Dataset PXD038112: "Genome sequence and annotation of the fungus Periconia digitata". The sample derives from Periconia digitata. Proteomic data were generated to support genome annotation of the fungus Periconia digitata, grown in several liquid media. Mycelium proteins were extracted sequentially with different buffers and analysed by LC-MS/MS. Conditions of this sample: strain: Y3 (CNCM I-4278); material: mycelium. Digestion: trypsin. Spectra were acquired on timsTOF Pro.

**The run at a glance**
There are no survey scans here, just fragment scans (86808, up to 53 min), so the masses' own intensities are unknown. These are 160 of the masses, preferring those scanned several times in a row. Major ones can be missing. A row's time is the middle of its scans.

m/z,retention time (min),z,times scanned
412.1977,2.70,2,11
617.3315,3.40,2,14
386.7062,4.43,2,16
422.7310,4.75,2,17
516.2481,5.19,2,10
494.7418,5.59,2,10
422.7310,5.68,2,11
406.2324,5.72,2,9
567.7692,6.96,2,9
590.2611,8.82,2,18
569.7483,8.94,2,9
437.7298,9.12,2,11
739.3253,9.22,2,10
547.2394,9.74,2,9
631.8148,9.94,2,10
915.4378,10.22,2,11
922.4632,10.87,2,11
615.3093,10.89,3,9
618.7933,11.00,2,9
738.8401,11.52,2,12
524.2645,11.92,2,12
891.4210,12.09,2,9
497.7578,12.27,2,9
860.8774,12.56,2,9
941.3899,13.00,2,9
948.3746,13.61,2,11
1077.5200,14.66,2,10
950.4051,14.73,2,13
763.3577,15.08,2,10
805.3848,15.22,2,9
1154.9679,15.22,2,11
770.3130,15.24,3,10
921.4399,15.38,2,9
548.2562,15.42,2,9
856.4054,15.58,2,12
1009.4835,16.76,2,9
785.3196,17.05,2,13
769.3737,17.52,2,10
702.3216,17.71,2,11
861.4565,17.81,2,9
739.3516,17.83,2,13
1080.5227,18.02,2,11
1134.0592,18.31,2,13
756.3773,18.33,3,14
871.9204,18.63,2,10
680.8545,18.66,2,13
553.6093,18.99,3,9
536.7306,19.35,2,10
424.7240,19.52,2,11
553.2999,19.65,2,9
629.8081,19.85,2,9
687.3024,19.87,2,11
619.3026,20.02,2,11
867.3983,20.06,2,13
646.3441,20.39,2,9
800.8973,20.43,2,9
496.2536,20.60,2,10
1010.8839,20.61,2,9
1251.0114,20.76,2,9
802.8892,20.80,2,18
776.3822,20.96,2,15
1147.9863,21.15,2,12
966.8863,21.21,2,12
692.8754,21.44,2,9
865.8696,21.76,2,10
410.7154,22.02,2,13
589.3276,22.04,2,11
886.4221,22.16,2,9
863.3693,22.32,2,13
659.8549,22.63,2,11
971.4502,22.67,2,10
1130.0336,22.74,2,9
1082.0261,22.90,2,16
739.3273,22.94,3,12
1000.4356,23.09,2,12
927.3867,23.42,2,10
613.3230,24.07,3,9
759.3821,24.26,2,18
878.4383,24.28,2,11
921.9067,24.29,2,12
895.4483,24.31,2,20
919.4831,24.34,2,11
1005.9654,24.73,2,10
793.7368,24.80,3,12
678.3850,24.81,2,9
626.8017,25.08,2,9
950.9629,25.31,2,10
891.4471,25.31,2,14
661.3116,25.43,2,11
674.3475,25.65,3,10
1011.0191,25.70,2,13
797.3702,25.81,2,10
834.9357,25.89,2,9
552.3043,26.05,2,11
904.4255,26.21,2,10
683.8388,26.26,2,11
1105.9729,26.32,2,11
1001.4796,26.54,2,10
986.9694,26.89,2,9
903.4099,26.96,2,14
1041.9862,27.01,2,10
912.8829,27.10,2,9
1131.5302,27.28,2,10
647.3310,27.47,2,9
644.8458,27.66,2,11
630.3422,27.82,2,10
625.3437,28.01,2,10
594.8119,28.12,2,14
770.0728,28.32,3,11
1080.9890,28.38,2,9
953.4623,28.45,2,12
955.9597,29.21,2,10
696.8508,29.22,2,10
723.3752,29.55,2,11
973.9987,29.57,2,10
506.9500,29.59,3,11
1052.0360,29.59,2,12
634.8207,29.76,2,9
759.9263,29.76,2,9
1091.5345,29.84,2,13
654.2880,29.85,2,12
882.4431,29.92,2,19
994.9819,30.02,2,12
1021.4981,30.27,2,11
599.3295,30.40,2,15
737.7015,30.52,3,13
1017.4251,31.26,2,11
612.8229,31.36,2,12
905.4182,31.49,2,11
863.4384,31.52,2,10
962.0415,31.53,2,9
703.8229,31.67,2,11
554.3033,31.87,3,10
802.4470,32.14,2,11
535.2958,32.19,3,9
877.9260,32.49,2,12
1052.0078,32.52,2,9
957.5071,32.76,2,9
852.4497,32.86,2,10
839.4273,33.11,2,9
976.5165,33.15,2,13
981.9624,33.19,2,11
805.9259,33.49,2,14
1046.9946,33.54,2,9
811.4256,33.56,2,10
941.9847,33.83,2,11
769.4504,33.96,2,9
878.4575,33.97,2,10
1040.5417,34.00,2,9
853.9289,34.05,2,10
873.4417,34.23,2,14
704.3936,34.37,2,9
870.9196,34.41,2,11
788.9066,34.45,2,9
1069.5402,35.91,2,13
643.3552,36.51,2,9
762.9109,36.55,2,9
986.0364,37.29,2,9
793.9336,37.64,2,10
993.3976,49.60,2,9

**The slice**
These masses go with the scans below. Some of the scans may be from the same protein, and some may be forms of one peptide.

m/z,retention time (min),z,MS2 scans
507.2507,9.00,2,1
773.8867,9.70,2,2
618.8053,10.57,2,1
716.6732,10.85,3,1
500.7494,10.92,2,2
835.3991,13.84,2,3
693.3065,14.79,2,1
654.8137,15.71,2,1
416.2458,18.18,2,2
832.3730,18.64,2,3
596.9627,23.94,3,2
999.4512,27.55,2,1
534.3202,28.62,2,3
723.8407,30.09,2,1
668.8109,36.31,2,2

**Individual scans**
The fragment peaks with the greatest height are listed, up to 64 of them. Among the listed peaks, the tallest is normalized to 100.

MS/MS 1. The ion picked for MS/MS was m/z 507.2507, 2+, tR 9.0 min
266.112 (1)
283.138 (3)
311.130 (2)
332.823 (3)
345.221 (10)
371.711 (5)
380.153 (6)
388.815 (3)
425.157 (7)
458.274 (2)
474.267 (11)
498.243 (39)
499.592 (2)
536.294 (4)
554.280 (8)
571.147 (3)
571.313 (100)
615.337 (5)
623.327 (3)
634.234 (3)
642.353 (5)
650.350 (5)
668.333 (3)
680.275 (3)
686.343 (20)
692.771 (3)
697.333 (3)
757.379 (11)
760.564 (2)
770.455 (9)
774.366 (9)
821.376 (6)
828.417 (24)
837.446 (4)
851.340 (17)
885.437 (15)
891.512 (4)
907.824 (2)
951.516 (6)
Peak annotations: b4-NH3 311.13, y3 345.22, y4 474.27, precursor-H2O++ 498.24, y5 571.31, y6-H2O 668.33, y6 686.34, y7 757.38, b9-H2O 821.38, y8 828.42, y9 885.44
Best match: QGAADPEAVR 99%
Source protein: DNA damage-inducible protein 1 (PDIGIT_LOCUS10339, A0A9W4UJQ3)

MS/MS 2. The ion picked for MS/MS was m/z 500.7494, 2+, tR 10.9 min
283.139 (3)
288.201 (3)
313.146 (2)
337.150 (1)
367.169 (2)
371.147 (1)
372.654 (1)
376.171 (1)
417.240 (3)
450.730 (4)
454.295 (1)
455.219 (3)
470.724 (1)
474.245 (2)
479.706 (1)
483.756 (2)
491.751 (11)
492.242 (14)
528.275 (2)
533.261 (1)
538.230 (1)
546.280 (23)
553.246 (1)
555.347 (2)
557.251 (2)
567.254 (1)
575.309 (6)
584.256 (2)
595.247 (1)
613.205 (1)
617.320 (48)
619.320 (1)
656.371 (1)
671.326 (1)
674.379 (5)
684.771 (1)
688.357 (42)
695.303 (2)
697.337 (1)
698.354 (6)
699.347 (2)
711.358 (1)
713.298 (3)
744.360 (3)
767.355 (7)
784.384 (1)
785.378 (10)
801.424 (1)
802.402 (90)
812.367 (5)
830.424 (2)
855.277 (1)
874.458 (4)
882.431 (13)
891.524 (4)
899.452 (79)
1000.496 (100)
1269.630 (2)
Peak annotations: internal-PNA 283.14, y2 288.20, b3 313.15, y3 417.24, b5 455.22, precursor-H2O++ 491.75, precursor-NH3++ 492.24, y4-H2O 528.28, y4 546.28, b6 584.26, y5 617.32, y6-NH3 671.33, y6 688.36, b7-H2O 695.30, b7 713.30, y7-H2O 784.38, y7-NH3 785.38, y7 802.40, y8-NH3 882.43, y8 899.45, precursor 1000.50
Best match: TPNAAEEIR 99%
Source protein: DNA damage-inducible protein 1 (PDIGIT_LOCUS10339, A0A9W4UJQ3)

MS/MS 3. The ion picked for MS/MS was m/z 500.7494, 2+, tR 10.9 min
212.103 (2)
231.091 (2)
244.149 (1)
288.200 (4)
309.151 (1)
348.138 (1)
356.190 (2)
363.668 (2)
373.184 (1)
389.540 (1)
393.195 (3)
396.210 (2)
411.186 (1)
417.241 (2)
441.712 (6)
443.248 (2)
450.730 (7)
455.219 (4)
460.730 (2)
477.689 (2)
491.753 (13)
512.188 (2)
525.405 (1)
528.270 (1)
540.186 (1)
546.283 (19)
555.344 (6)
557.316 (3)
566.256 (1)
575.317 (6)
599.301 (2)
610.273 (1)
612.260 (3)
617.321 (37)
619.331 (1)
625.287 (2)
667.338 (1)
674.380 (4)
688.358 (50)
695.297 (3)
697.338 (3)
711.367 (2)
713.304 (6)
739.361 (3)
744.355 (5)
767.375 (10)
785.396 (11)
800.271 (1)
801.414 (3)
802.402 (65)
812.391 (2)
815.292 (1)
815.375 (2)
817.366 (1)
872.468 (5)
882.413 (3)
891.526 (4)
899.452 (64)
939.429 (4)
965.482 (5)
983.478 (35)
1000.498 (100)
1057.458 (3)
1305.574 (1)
Same precursor as scan 2 and at about the same time. Shared peaks include scan 2's b7, y2, y3, y4, y5, y6, y7 and y8.
Peak annotations: internal-PN 212.10, y2 288.20, y7-NH3++ 393.20, y3 417.24, y8-NH3++ 441.71, b5 455.22, precursor-H2O++ 491.75, y4-H2O 528.27, y4 546.28, b6-H2O 566.26, internal-PNAAEE 612.26, y5 617.32, y6 688.36, b7-H2O 695.30, b7 713.30, y7 802.40, y8-NH3 882.41, y8 899.45, precursor 1000.50
Best match: TPNAAEEIR 99%
Source protein: DNA damage-inducible protein 1 (PDIGIT_LOCUS10339, A0A9W4UJQ3)

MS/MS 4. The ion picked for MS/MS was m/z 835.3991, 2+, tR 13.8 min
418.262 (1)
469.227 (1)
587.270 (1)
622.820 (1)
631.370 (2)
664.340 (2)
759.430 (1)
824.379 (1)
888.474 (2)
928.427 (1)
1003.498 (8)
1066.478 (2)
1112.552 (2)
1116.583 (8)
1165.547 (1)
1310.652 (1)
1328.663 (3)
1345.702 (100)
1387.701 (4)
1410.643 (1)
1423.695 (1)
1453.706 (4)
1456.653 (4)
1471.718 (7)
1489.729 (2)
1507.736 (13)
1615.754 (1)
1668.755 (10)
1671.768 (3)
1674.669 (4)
Peak annotations: no assignments
Best match: unassigned

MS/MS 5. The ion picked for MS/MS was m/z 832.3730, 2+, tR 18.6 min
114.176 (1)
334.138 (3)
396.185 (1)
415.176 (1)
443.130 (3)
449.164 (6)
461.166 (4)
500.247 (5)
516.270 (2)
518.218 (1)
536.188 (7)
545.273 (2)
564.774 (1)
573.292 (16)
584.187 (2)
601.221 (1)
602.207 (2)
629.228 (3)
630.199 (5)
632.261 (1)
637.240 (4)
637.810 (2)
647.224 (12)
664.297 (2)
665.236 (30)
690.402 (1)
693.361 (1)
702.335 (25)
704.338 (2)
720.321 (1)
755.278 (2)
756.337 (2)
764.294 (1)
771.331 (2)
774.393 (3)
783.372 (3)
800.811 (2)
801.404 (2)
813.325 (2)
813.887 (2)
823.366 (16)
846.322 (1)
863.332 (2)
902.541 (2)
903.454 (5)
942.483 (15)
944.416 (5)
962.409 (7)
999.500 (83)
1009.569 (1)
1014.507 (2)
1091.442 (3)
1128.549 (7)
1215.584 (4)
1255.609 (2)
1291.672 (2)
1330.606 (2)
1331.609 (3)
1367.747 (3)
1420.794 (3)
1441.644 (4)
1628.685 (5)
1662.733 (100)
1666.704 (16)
Peak annotations: b3 334.14, internal-SEPT 415.18, b4 449.16, y10++ 500.25, y5 516.27, b5 536.19, y11++ 564.77, y6 573.29, a6 637.24, b6-H2O 647.22, b6 665.24, y7 702.34, y8 801.40, precursor-H2O++ 823.37, b8 863.33, b9 962.41, y10 999.50, b10 1091.44, y11 1128.55, y12 1215.58, y13 1330.61, y13 isotope 1331.61, y14-H2O 1441.64
Best match: GFEDSEPTVEGPNGTK 99%
Source protein: DNA damage-inducible protein 1 (PDIGIT_LOCUS10339, A0A9W4UJQ3)

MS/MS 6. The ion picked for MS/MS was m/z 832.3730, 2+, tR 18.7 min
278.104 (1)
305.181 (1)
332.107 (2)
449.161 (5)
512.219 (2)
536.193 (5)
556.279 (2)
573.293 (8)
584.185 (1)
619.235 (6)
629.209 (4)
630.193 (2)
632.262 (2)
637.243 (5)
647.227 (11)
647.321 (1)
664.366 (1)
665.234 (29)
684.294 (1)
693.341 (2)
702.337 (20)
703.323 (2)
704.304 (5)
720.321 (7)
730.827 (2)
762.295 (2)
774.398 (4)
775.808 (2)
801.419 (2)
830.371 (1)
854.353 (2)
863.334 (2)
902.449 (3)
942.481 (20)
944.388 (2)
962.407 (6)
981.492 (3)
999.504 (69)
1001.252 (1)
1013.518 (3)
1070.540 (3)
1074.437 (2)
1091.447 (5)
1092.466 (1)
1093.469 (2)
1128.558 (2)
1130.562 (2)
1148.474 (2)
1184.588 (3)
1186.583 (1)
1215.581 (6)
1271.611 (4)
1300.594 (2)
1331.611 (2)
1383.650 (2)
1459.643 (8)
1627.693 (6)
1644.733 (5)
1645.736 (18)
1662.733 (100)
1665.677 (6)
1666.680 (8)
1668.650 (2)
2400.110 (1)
Same precursor as scan 5 and at about the same time. The peaks in common include scan 5's b9, b10, y6, y7, y8, y10, y11 and y12.
Peak annotations: y3 305.18, internal-EDS 332.11, b4 449.16, b5 536.19, y6-NH3 556.28, y6 573.29, a6 637.24, b6-H2O 647.23, b6 665.23, y7 702.34, b7 762.30, y8 801.42, b8 863.33, y9 902.45, b9-H2O 944.39, b9 962.41, y10-H2O 981.49, y10 999.50, b10 1091.45, y11 1128.56, b11 1148.47, y12 1215.58, y14 1459.64
Best match: GFEDSEPTVEGPNGTK 99%
Source protein: DNA damage-inducible protein 1 (PDIGIT_LOCUS10339, A0A9W4UJQ3)
Likely also present: YNLSNGAPAPESVTNK, 2+, precursor 831.40. Ions: y7 774.40, y9 942.48, y10 1013.52, y11 1070.54, y12 1184.59, y13 1271.61

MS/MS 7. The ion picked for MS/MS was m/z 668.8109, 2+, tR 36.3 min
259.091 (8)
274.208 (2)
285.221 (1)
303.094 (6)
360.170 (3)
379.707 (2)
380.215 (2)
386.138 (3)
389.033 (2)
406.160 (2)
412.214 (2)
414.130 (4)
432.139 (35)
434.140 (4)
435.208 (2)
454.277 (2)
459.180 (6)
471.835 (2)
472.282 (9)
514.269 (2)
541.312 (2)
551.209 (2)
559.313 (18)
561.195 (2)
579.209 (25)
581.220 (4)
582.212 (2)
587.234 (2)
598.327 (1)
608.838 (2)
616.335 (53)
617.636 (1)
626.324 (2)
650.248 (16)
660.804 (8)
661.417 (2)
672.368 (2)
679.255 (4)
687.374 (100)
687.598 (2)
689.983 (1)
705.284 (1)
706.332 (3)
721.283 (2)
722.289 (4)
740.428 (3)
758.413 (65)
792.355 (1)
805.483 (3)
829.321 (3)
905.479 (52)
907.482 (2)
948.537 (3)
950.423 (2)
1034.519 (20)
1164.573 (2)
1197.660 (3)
Peak annotations: internal-EE 259.09, b2 303.09, y8++ 379.71, internal-EEF 406.16, b3-H2O 414.13, b3 432.14, y4-H2O 454.28, y4 472.28, y5-H2O 541.31, a4 551.21, y5 559.31, b4-H2O 561.20, b4 579.21, y6-H2O 598.33, y6 616.34, b5 650.25, y7 687.37, b6 721.28, y8 758.41, y9 905.48, y10 1034.52
Best match: (ac)-MEEFAAGSPLSR 99%
Source protein: Nab2-like CCCH zinc finger domain-containing protein (PDIGIT_LOCUS8593, A0A9W4XP13)

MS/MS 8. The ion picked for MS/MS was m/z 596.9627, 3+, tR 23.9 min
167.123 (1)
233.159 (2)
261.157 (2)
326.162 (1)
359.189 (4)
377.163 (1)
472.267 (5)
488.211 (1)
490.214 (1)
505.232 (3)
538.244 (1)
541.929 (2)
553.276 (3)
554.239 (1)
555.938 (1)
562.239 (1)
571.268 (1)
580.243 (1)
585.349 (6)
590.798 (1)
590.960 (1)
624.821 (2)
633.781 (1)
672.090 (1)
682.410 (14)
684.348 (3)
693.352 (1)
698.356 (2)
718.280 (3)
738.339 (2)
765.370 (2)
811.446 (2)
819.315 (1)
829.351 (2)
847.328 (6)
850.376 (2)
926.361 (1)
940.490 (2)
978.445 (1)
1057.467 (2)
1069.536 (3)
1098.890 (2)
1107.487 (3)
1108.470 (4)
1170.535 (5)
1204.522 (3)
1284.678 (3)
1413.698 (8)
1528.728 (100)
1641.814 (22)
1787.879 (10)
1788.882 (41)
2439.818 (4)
Peak annotations: a2 233.16, b2 261.16, y3 359.19, y4 472.27, b4 505.23, b9++ 554.24, y5 585.35, y10-NH3++ 590.80, precursor-H2O+++ 590.96, y6 682.41, y12-H2O++ 698.36, y7 811.45, y8 940.49, b8 978.45, y9 1069.54, b9 1107.49, b10 1204.52, y11 1284.68, y12 1413.70, y13 1528.73, y14 1641.81, precursor 1788.88
Best match: FIDESKEEEPIIPDK 99%
Source protein: Nab2-like CCCH zinc finger domain-containing protein (PDIGIT_LOCUS8593, A0A9W4XP13)

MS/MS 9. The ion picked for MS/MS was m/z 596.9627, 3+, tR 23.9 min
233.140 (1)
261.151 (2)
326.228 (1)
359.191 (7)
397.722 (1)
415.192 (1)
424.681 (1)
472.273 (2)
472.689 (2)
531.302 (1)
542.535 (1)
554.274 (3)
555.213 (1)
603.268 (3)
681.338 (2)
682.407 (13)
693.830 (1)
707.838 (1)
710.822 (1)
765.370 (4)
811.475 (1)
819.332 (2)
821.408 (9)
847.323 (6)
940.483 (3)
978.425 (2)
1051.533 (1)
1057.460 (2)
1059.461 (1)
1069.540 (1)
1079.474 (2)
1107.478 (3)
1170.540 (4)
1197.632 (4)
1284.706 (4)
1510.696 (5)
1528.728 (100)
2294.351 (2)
Same precursor as scan 8 and at about the same time. The peaks in common include that scan's b8, b9, y3, y4, y6, y8, y9 and y13.
Peak annotations: y3 359.19, y7-NH3++ 397.72, y4 472.27, y6 682.41, y14++ 821.41, y8 940.48, b8 978.43, y9-H2O 1051.53, y9 1069.54, b9 1107.48, y10 1197.63, b13-NH3 1510.70, y13 1528.73
Best match: FIDESKEEEPIIPDK 99%
Source protein: Nab2-like CCCH zinc finger domain-containing protein (PDIGIT_LOCUS8593, A0A9W4XP13)

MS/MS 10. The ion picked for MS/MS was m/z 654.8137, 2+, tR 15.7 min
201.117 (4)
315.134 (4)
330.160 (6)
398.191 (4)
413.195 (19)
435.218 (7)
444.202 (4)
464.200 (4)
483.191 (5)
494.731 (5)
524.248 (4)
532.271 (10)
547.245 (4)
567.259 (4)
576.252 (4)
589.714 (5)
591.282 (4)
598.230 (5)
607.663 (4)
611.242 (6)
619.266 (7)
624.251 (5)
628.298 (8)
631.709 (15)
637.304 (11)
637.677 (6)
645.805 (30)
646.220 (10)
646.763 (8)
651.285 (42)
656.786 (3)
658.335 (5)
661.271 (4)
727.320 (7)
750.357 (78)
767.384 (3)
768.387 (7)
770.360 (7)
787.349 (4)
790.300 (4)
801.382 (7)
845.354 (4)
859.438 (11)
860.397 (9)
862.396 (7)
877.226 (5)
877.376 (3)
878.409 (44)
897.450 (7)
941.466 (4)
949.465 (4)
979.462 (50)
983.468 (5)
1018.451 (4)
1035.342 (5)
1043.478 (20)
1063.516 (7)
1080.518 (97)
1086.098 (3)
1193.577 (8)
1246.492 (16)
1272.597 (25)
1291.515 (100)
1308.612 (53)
Peak annotations: b3 330.16, b4-H2O 413.20, y5 435.22, internal-QVES 444.20, precursor-H2O++ 645.81, y7 651.29, b6 658.34, y8 750.36, b7-NH3 770.36, y9-H2O 860.40, y9 878.41, y10 979.46, b10 1018.45, y11 1080.52, y12 1193.58, precursor 1308.61
Best match: DLTTQVESGSSGK 99%
Source protein: Uncharacterized protein (PDIGIT_LOCUS12828, A0A9W4XT42)

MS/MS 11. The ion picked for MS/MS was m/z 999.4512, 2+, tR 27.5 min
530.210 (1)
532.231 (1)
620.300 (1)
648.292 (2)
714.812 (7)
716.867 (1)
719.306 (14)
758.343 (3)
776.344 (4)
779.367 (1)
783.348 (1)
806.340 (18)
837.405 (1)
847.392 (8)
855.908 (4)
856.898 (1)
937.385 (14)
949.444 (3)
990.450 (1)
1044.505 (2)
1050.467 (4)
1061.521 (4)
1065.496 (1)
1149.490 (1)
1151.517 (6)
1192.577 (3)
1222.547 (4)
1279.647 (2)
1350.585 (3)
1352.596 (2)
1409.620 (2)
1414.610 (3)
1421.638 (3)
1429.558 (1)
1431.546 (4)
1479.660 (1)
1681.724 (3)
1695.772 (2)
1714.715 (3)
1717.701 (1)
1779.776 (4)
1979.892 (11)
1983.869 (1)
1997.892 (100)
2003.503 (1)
Peak annotations: a7 620.30, b7 648.29, y6 719.31, b8-H2O 758.34, b8 776.34, y15++ 783.35, y7 806.34, b9 847.39, y8 937.39, precursor-H2O++ 990.45, b11-NH3 1044.51, y9 1050.47, b11 1061.52, y10 1151.52, b12 1192.58, y11 1222.55, y12 1350.59, y13 1421.64, y17 1779.78, precursor 1997.89
Best match: AFVDSGAQATIMSPSC(cam)AER 99%
Source protein: DNA damage-inducible protein 1 (PDIGIT_LOCUS10339, A0A9W4UJQ3)

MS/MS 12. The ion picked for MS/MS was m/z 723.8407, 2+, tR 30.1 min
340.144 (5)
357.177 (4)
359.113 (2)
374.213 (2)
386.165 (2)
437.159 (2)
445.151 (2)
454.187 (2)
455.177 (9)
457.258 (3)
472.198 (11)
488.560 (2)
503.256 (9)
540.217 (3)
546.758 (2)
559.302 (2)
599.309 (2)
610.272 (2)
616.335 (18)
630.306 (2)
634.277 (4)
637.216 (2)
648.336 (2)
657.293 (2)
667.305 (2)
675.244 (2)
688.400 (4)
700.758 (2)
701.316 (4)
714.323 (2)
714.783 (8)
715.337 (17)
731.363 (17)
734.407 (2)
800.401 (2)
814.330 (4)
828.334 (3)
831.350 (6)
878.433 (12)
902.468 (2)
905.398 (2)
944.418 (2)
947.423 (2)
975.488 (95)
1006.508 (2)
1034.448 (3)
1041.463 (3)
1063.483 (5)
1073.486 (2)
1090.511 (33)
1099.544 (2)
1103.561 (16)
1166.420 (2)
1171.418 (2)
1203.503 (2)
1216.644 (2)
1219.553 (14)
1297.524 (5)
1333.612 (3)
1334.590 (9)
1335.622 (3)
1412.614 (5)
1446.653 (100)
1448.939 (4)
Peak annotations: b3-NH3 340.14, b3 357.18, y3 374.21, b4-H2O 454.19, b4-NH3 455.18, b4 472.20, y4 503.26, y5-NH3 599.31, y10++ 610.27, y5 616.34, y11++ 667.31, precursor-NH3++ 715.34, y6 731.36, b7-NH3 814.33, b7 831.35, y7 878.43, b8 944.42, y8 975.49, b9 1073.49, y9 1090.51, y10 1219.55, y11 1333.61
Best match: LNEDPFDIEAQR 99%
Source protein: DNA damage-inducible protein 1 (PDIGIT_LOCUS10339, A0A9W4UJQ3)

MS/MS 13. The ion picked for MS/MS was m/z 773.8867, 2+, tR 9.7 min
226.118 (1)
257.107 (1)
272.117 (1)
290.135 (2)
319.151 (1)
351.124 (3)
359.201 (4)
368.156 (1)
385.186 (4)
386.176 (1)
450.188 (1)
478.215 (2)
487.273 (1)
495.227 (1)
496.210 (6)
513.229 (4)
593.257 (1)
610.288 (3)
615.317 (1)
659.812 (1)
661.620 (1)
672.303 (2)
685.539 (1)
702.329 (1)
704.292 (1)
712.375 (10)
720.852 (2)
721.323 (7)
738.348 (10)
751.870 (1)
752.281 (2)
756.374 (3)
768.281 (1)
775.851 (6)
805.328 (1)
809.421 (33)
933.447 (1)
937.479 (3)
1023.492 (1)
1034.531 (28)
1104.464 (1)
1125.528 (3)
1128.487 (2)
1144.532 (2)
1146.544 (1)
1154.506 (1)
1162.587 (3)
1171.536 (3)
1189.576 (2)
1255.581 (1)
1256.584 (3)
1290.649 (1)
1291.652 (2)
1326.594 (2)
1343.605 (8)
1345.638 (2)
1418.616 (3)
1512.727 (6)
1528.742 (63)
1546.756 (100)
Peak annotations: y3 359.20, b3-NH3 368.16, b4-H2O 495.23, b4-NH3 496.21, b5 610.29, y5 615.32, y6 712.38, b6-NH3 721.32, b6 738.35, y7 809.42, y8 937.48, y9 1034.53, y10 1162.59, b10-NH3 1171.54, y11 1290.65, y11 isotope 1291.65, precursor 1546.76
Best match: QQQQPQPPQQPSR 99%
Source protein: DNA damage-inducible protein 1 (PDIGIT_LOCUS10339, A0A9W4UJQ3)

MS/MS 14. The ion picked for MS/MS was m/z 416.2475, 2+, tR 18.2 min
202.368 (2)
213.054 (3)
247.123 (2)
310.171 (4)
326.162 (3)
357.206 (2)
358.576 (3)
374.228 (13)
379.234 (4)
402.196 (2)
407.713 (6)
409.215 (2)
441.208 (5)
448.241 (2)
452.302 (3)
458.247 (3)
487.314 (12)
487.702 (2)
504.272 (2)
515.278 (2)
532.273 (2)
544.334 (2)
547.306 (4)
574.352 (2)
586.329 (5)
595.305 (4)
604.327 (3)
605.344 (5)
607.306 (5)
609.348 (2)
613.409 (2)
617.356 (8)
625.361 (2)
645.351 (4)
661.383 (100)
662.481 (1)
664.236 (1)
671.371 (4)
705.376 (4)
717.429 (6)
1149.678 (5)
Peak annotations: no assignments
Best match: unassigned

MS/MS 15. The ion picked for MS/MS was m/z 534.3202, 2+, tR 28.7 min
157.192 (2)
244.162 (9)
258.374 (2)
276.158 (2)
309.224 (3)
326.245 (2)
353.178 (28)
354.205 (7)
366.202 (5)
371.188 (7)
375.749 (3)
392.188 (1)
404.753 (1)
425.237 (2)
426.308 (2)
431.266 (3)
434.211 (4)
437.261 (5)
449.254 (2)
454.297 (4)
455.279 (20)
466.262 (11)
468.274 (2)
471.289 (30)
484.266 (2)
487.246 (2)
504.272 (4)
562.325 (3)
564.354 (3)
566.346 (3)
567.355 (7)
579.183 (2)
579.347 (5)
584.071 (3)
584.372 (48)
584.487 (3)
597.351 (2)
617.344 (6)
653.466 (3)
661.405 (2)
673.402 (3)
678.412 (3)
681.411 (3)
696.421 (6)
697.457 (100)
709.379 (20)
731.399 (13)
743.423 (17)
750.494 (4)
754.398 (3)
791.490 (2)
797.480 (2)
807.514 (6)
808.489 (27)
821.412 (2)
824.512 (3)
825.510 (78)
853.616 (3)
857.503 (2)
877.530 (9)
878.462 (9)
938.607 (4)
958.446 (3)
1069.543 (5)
Peak annotations: y2 244.16, b3-H2O 353.18, b3 371.19, y7-NH3++ 404.75, internal-QLLV 454.30, b4-H2O 466.26, y4 471.29, b4 484.27, y5-NH3 567.36, b5-H2O 579.35, y5 584.37, b5 597.35, b6-H2O 678.41, b6 696.42, y6 697.46, y7-NH3 808.49, y7 825.51, y8 938.61
Best match: ELQLLVQPK 99%
Source protein: Nab2-like CCCH zinc finger domain-containing protein (PDIGIT_LOCUS8593, A0A9W4XP13)

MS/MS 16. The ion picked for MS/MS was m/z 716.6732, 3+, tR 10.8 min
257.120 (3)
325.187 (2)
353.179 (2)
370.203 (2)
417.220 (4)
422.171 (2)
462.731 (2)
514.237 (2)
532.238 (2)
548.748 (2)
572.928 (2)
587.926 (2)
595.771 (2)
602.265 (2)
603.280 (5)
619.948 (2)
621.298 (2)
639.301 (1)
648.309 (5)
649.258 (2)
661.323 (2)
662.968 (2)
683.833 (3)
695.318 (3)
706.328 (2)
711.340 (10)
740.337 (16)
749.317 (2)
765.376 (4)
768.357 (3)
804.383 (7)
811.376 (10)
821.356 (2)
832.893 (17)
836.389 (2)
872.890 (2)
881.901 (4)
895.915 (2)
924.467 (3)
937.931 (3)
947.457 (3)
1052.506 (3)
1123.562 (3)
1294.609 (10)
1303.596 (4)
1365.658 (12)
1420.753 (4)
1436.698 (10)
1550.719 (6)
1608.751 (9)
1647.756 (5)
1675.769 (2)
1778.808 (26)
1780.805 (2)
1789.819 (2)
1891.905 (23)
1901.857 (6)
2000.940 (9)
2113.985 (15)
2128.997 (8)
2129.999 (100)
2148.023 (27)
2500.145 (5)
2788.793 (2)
Peak annotations: b2 257.12, b3-NH3 353.18, b3 370.20, y3 417.22, y8++ 462.73, y4-H2O 514.24, y4 532.24, y5 603.28, y12-NH3++ 639.30, b7-NH3 695.32, y6 740.34, b8-H2O 765.38, y16++ 804.38, y7 811.38, y17++ 832.89, b9-H2O 836.39, y8 924.47, y19-NH3++ 937.93, y9 1052.51, y10 1123.56, y12 1294.61, y13 1365.66, y14 1436.70, y15 1550.72, y17-NH3 1647.76, y18 1778.81, y19 1891.91, precursor 2148.02
Best match: QQLNGGNAAGNAQIAHADQNR 99%
Source protein: Nab2-like CCCH zinc finger domain-containing protein (PDIGIT_LOCUS8593, A0A9W4XP13)

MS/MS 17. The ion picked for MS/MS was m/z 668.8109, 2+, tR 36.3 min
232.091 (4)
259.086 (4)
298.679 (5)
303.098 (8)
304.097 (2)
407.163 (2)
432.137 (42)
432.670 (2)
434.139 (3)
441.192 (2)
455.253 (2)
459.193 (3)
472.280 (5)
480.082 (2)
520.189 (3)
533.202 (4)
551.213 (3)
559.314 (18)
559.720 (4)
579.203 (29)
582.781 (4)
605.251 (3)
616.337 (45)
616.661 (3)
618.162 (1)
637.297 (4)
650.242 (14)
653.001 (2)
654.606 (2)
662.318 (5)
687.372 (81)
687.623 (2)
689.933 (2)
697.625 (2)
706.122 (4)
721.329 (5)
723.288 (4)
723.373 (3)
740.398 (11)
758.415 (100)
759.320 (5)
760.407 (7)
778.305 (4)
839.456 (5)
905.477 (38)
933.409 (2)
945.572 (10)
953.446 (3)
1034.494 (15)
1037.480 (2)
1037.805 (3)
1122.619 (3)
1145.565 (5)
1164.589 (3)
Same precursor as scan 7 and at about the same time. Shared peaks include scan 7's b4, b5, y4, y5, y6, y7, y8 and y9.
Peak annotations: b2 303.10, b3 432.14, y4-NH3 455.25, y4 472.28, a4 551.21, y5 559.31, b4 579.20, y6 616.34, b5 650.24, y7 687.37, y8-H2O 740.40, y8 758.42, b7 778.31, y9 905.48, y11-H2O 1145.57
Best match: (ac)-MEEFAAGSPLSR 99%
Source protein: Nab2-like CCCH zinc finger domain-containing protein (PDIGIT_LOCUS8593, A0A9W4XP13)

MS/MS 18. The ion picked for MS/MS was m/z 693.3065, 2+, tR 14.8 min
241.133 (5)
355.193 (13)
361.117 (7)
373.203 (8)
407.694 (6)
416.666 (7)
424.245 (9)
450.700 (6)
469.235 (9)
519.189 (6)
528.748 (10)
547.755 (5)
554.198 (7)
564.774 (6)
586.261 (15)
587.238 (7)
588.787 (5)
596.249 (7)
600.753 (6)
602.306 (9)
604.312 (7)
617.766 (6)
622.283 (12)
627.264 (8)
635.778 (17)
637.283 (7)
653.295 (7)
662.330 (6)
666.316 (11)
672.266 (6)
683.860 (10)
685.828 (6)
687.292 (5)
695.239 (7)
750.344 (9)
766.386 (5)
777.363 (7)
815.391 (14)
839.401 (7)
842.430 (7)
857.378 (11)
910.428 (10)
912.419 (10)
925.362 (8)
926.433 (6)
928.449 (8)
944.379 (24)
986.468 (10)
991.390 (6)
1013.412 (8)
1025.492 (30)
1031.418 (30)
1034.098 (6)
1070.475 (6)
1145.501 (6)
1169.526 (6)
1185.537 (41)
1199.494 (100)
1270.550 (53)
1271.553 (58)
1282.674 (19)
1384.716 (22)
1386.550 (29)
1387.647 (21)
Peak annotations: y4 355.19, b3 361.12, b12++ 635.78, y7 666.32, b7 857.38, y9-H2O 910.43, y9 928.45, b8 944.38, b9-H2O 1013.41, y10 1025.49, b9 1031.42, y11 1185.54, b11 1199.49, b12 1270.55, b12 isotope 1271.55
Best match: AEC(cam)PYVHSSPAAP 99%
Source protein: Nab2-like CCCH zinc finger domain-containing protein (PDIGIT_LOCUS8593, A0A9W4XP13)

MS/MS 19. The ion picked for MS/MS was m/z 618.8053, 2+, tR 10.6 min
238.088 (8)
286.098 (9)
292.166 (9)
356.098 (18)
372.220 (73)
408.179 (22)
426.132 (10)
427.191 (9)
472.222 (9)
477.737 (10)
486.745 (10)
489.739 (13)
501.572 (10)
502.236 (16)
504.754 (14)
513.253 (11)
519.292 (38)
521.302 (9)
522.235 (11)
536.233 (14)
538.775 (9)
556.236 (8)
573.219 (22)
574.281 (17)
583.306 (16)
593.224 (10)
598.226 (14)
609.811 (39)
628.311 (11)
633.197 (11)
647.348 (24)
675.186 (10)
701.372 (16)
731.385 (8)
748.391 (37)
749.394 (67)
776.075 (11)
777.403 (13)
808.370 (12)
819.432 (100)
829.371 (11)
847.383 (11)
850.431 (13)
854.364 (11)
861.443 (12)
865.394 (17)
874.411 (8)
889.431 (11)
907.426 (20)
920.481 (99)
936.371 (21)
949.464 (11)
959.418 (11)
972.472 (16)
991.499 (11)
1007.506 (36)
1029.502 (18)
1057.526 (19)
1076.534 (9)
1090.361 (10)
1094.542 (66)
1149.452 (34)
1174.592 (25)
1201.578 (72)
Peak annotations: y3 372.22, y4 519.29, y10-H2O++ 538.78, y11-H2O++ 574.28, y11++ 583.31, precursor-H2O++ 609.81, y5 647.35, y6-NH3 731.39, y6 748.39, y7 819.43, b9-H2O 847.38, b9 865.39, y8 920.48, y9 1007.51, y10-H2O 1076.53, y10 1094.54
Best match: AASSTATQFPQK 99%
Source protein: DNA damage-inducible protein 1 (PDIGIT_LOCUS10339, A0A9W4UJQ3)

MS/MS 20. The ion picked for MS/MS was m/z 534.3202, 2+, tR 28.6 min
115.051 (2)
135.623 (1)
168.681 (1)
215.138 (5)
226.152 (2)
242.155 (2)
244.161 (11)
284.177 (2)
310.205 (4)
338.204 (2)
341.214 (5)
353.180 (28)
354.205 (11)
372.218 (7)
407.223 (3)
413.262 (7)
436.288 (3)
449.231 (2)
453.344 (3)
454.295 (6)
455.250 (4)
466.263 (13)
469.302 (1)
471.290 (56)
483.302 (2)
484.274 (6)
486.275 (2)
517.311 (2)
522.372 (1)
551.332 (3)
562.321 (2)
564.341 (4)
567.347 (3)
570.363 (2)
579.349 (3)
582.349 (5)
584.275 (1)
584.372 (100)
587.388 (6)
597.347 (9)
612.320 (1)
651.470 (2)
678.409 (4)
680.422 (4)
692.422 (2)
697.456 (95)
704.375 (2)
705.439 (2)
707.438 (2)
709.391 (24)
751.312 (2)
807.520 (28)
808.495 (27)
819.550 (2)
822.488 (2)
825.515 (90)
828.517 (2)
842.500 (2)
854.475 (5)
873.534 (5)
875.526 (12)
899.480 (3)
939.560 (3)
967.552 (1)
The same precursor as scan 15 and at about the same time. The peaks in common include that scan's b4, y2, y4, y5, y6 and y7.
Peak annotations: a2 215.14, y2-H2O 226.15, y2 244.16, y5-NH3++ 284.18, internal-LVQ 341.21, b3-H2O 353.18, y3 372.22, y7++ 413.26, b4-H2O 466.26, y4 471.29, b4 484.27, y5-NH3 567.35, b5-H2O 579.35, y5 584.37, b6-H2O 678.41, y6 697.46, y7-NH3 808.50, y7 825.52
Best match: ELQLLVQPK 99%
Source protein: Nab2-like CCCH zinc finger domain-containing protein (PDIGIT_LOCUS8593, A0A9W4XP13)

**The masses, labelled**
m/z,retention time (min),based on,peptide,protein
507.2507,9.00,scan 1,QGAADPEAVR,DNA damage-inducible protein 1 (A0A9W4UJQ3)
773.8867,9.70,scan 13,QQQQPQPPQQPSR,DNA damage-inducible protein 1 (A0A9W4UJQ3)
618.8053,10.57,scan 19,AASSTATQFPQK,DNA damage-inducible protein 1 (A0A9W4UJQ3)
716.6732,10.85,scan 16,QQLNGGNAAGNAQIAHADQNR,Nab2-like CCCH zinc finger domain-containing protein (A0A9W4XP13)
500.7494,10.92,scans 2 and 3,TPNAAEEIR,DNA damage-inducible protein 1 (A0A9W4UJQ3)
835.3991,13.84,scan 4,no label,-
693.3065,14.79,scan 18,AEC(cam)PYVHSSPAAP,Nab2-like CCCH zinc finger domain-containing protein (A0A9W4XP13)
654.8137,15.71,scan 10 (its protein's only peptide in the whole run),DLTTQVESGSSGK,Uncharacterized protein (A0A9W4XT42) (rests on one peptide)
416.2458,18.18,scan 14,no label,-
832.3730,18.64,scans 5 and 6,GFEDSEPTVEGPNGTK,DNA damage-inducible protein 1 (A0A9W4UJQ3)
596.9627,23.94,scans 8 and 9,FIDESKEEEPIIPDK,Nab2-like CCCH zinc finger domain-containing protein (A0A9W4XP13)
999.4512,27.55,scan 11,AFVDSGAQATIMSPSC(cam)AER,DNA damage-inducible protein 1 (A0A9W4UJQ3)
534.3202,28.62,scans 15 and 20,ELQLLVQPK,Nab2-like CCCH zinc finger domain-containing protein (A0A9W4XP13)
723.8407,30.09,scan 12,LNEDPFDIEAQR,DNA damage-inducible protein 1 (A0A9W4UJQ3)
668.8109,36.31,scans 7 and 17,(ac)-MEEFAAGSPLSR,Nab2-like CCCH zinc finger domain-containing protein (A0A9W4XP13)

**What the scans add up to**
- Scans 1, 2, 3, 5, 6, 11, 12, 13 and 19: 7 peptides of DNA damage-inducible protein 1 (PDIGIT_LOCUS10339, A0A9W4UJQ3). These scans cover residues 95-117, 123-131, 172-183, 228-246, 338-353 and 392-403 of its 439 residues.
- Scans 7, 8, 9, 15, 16, 17, 18 and 20: 5 peptides of Nab2-like CCCH zinc finger domain-containing protein (PDIGIT_LOCUS8593, A0A9W4XP13). These scans cover residues 1-21, 87-107, 362-374 and 504-518 of its 532 residues.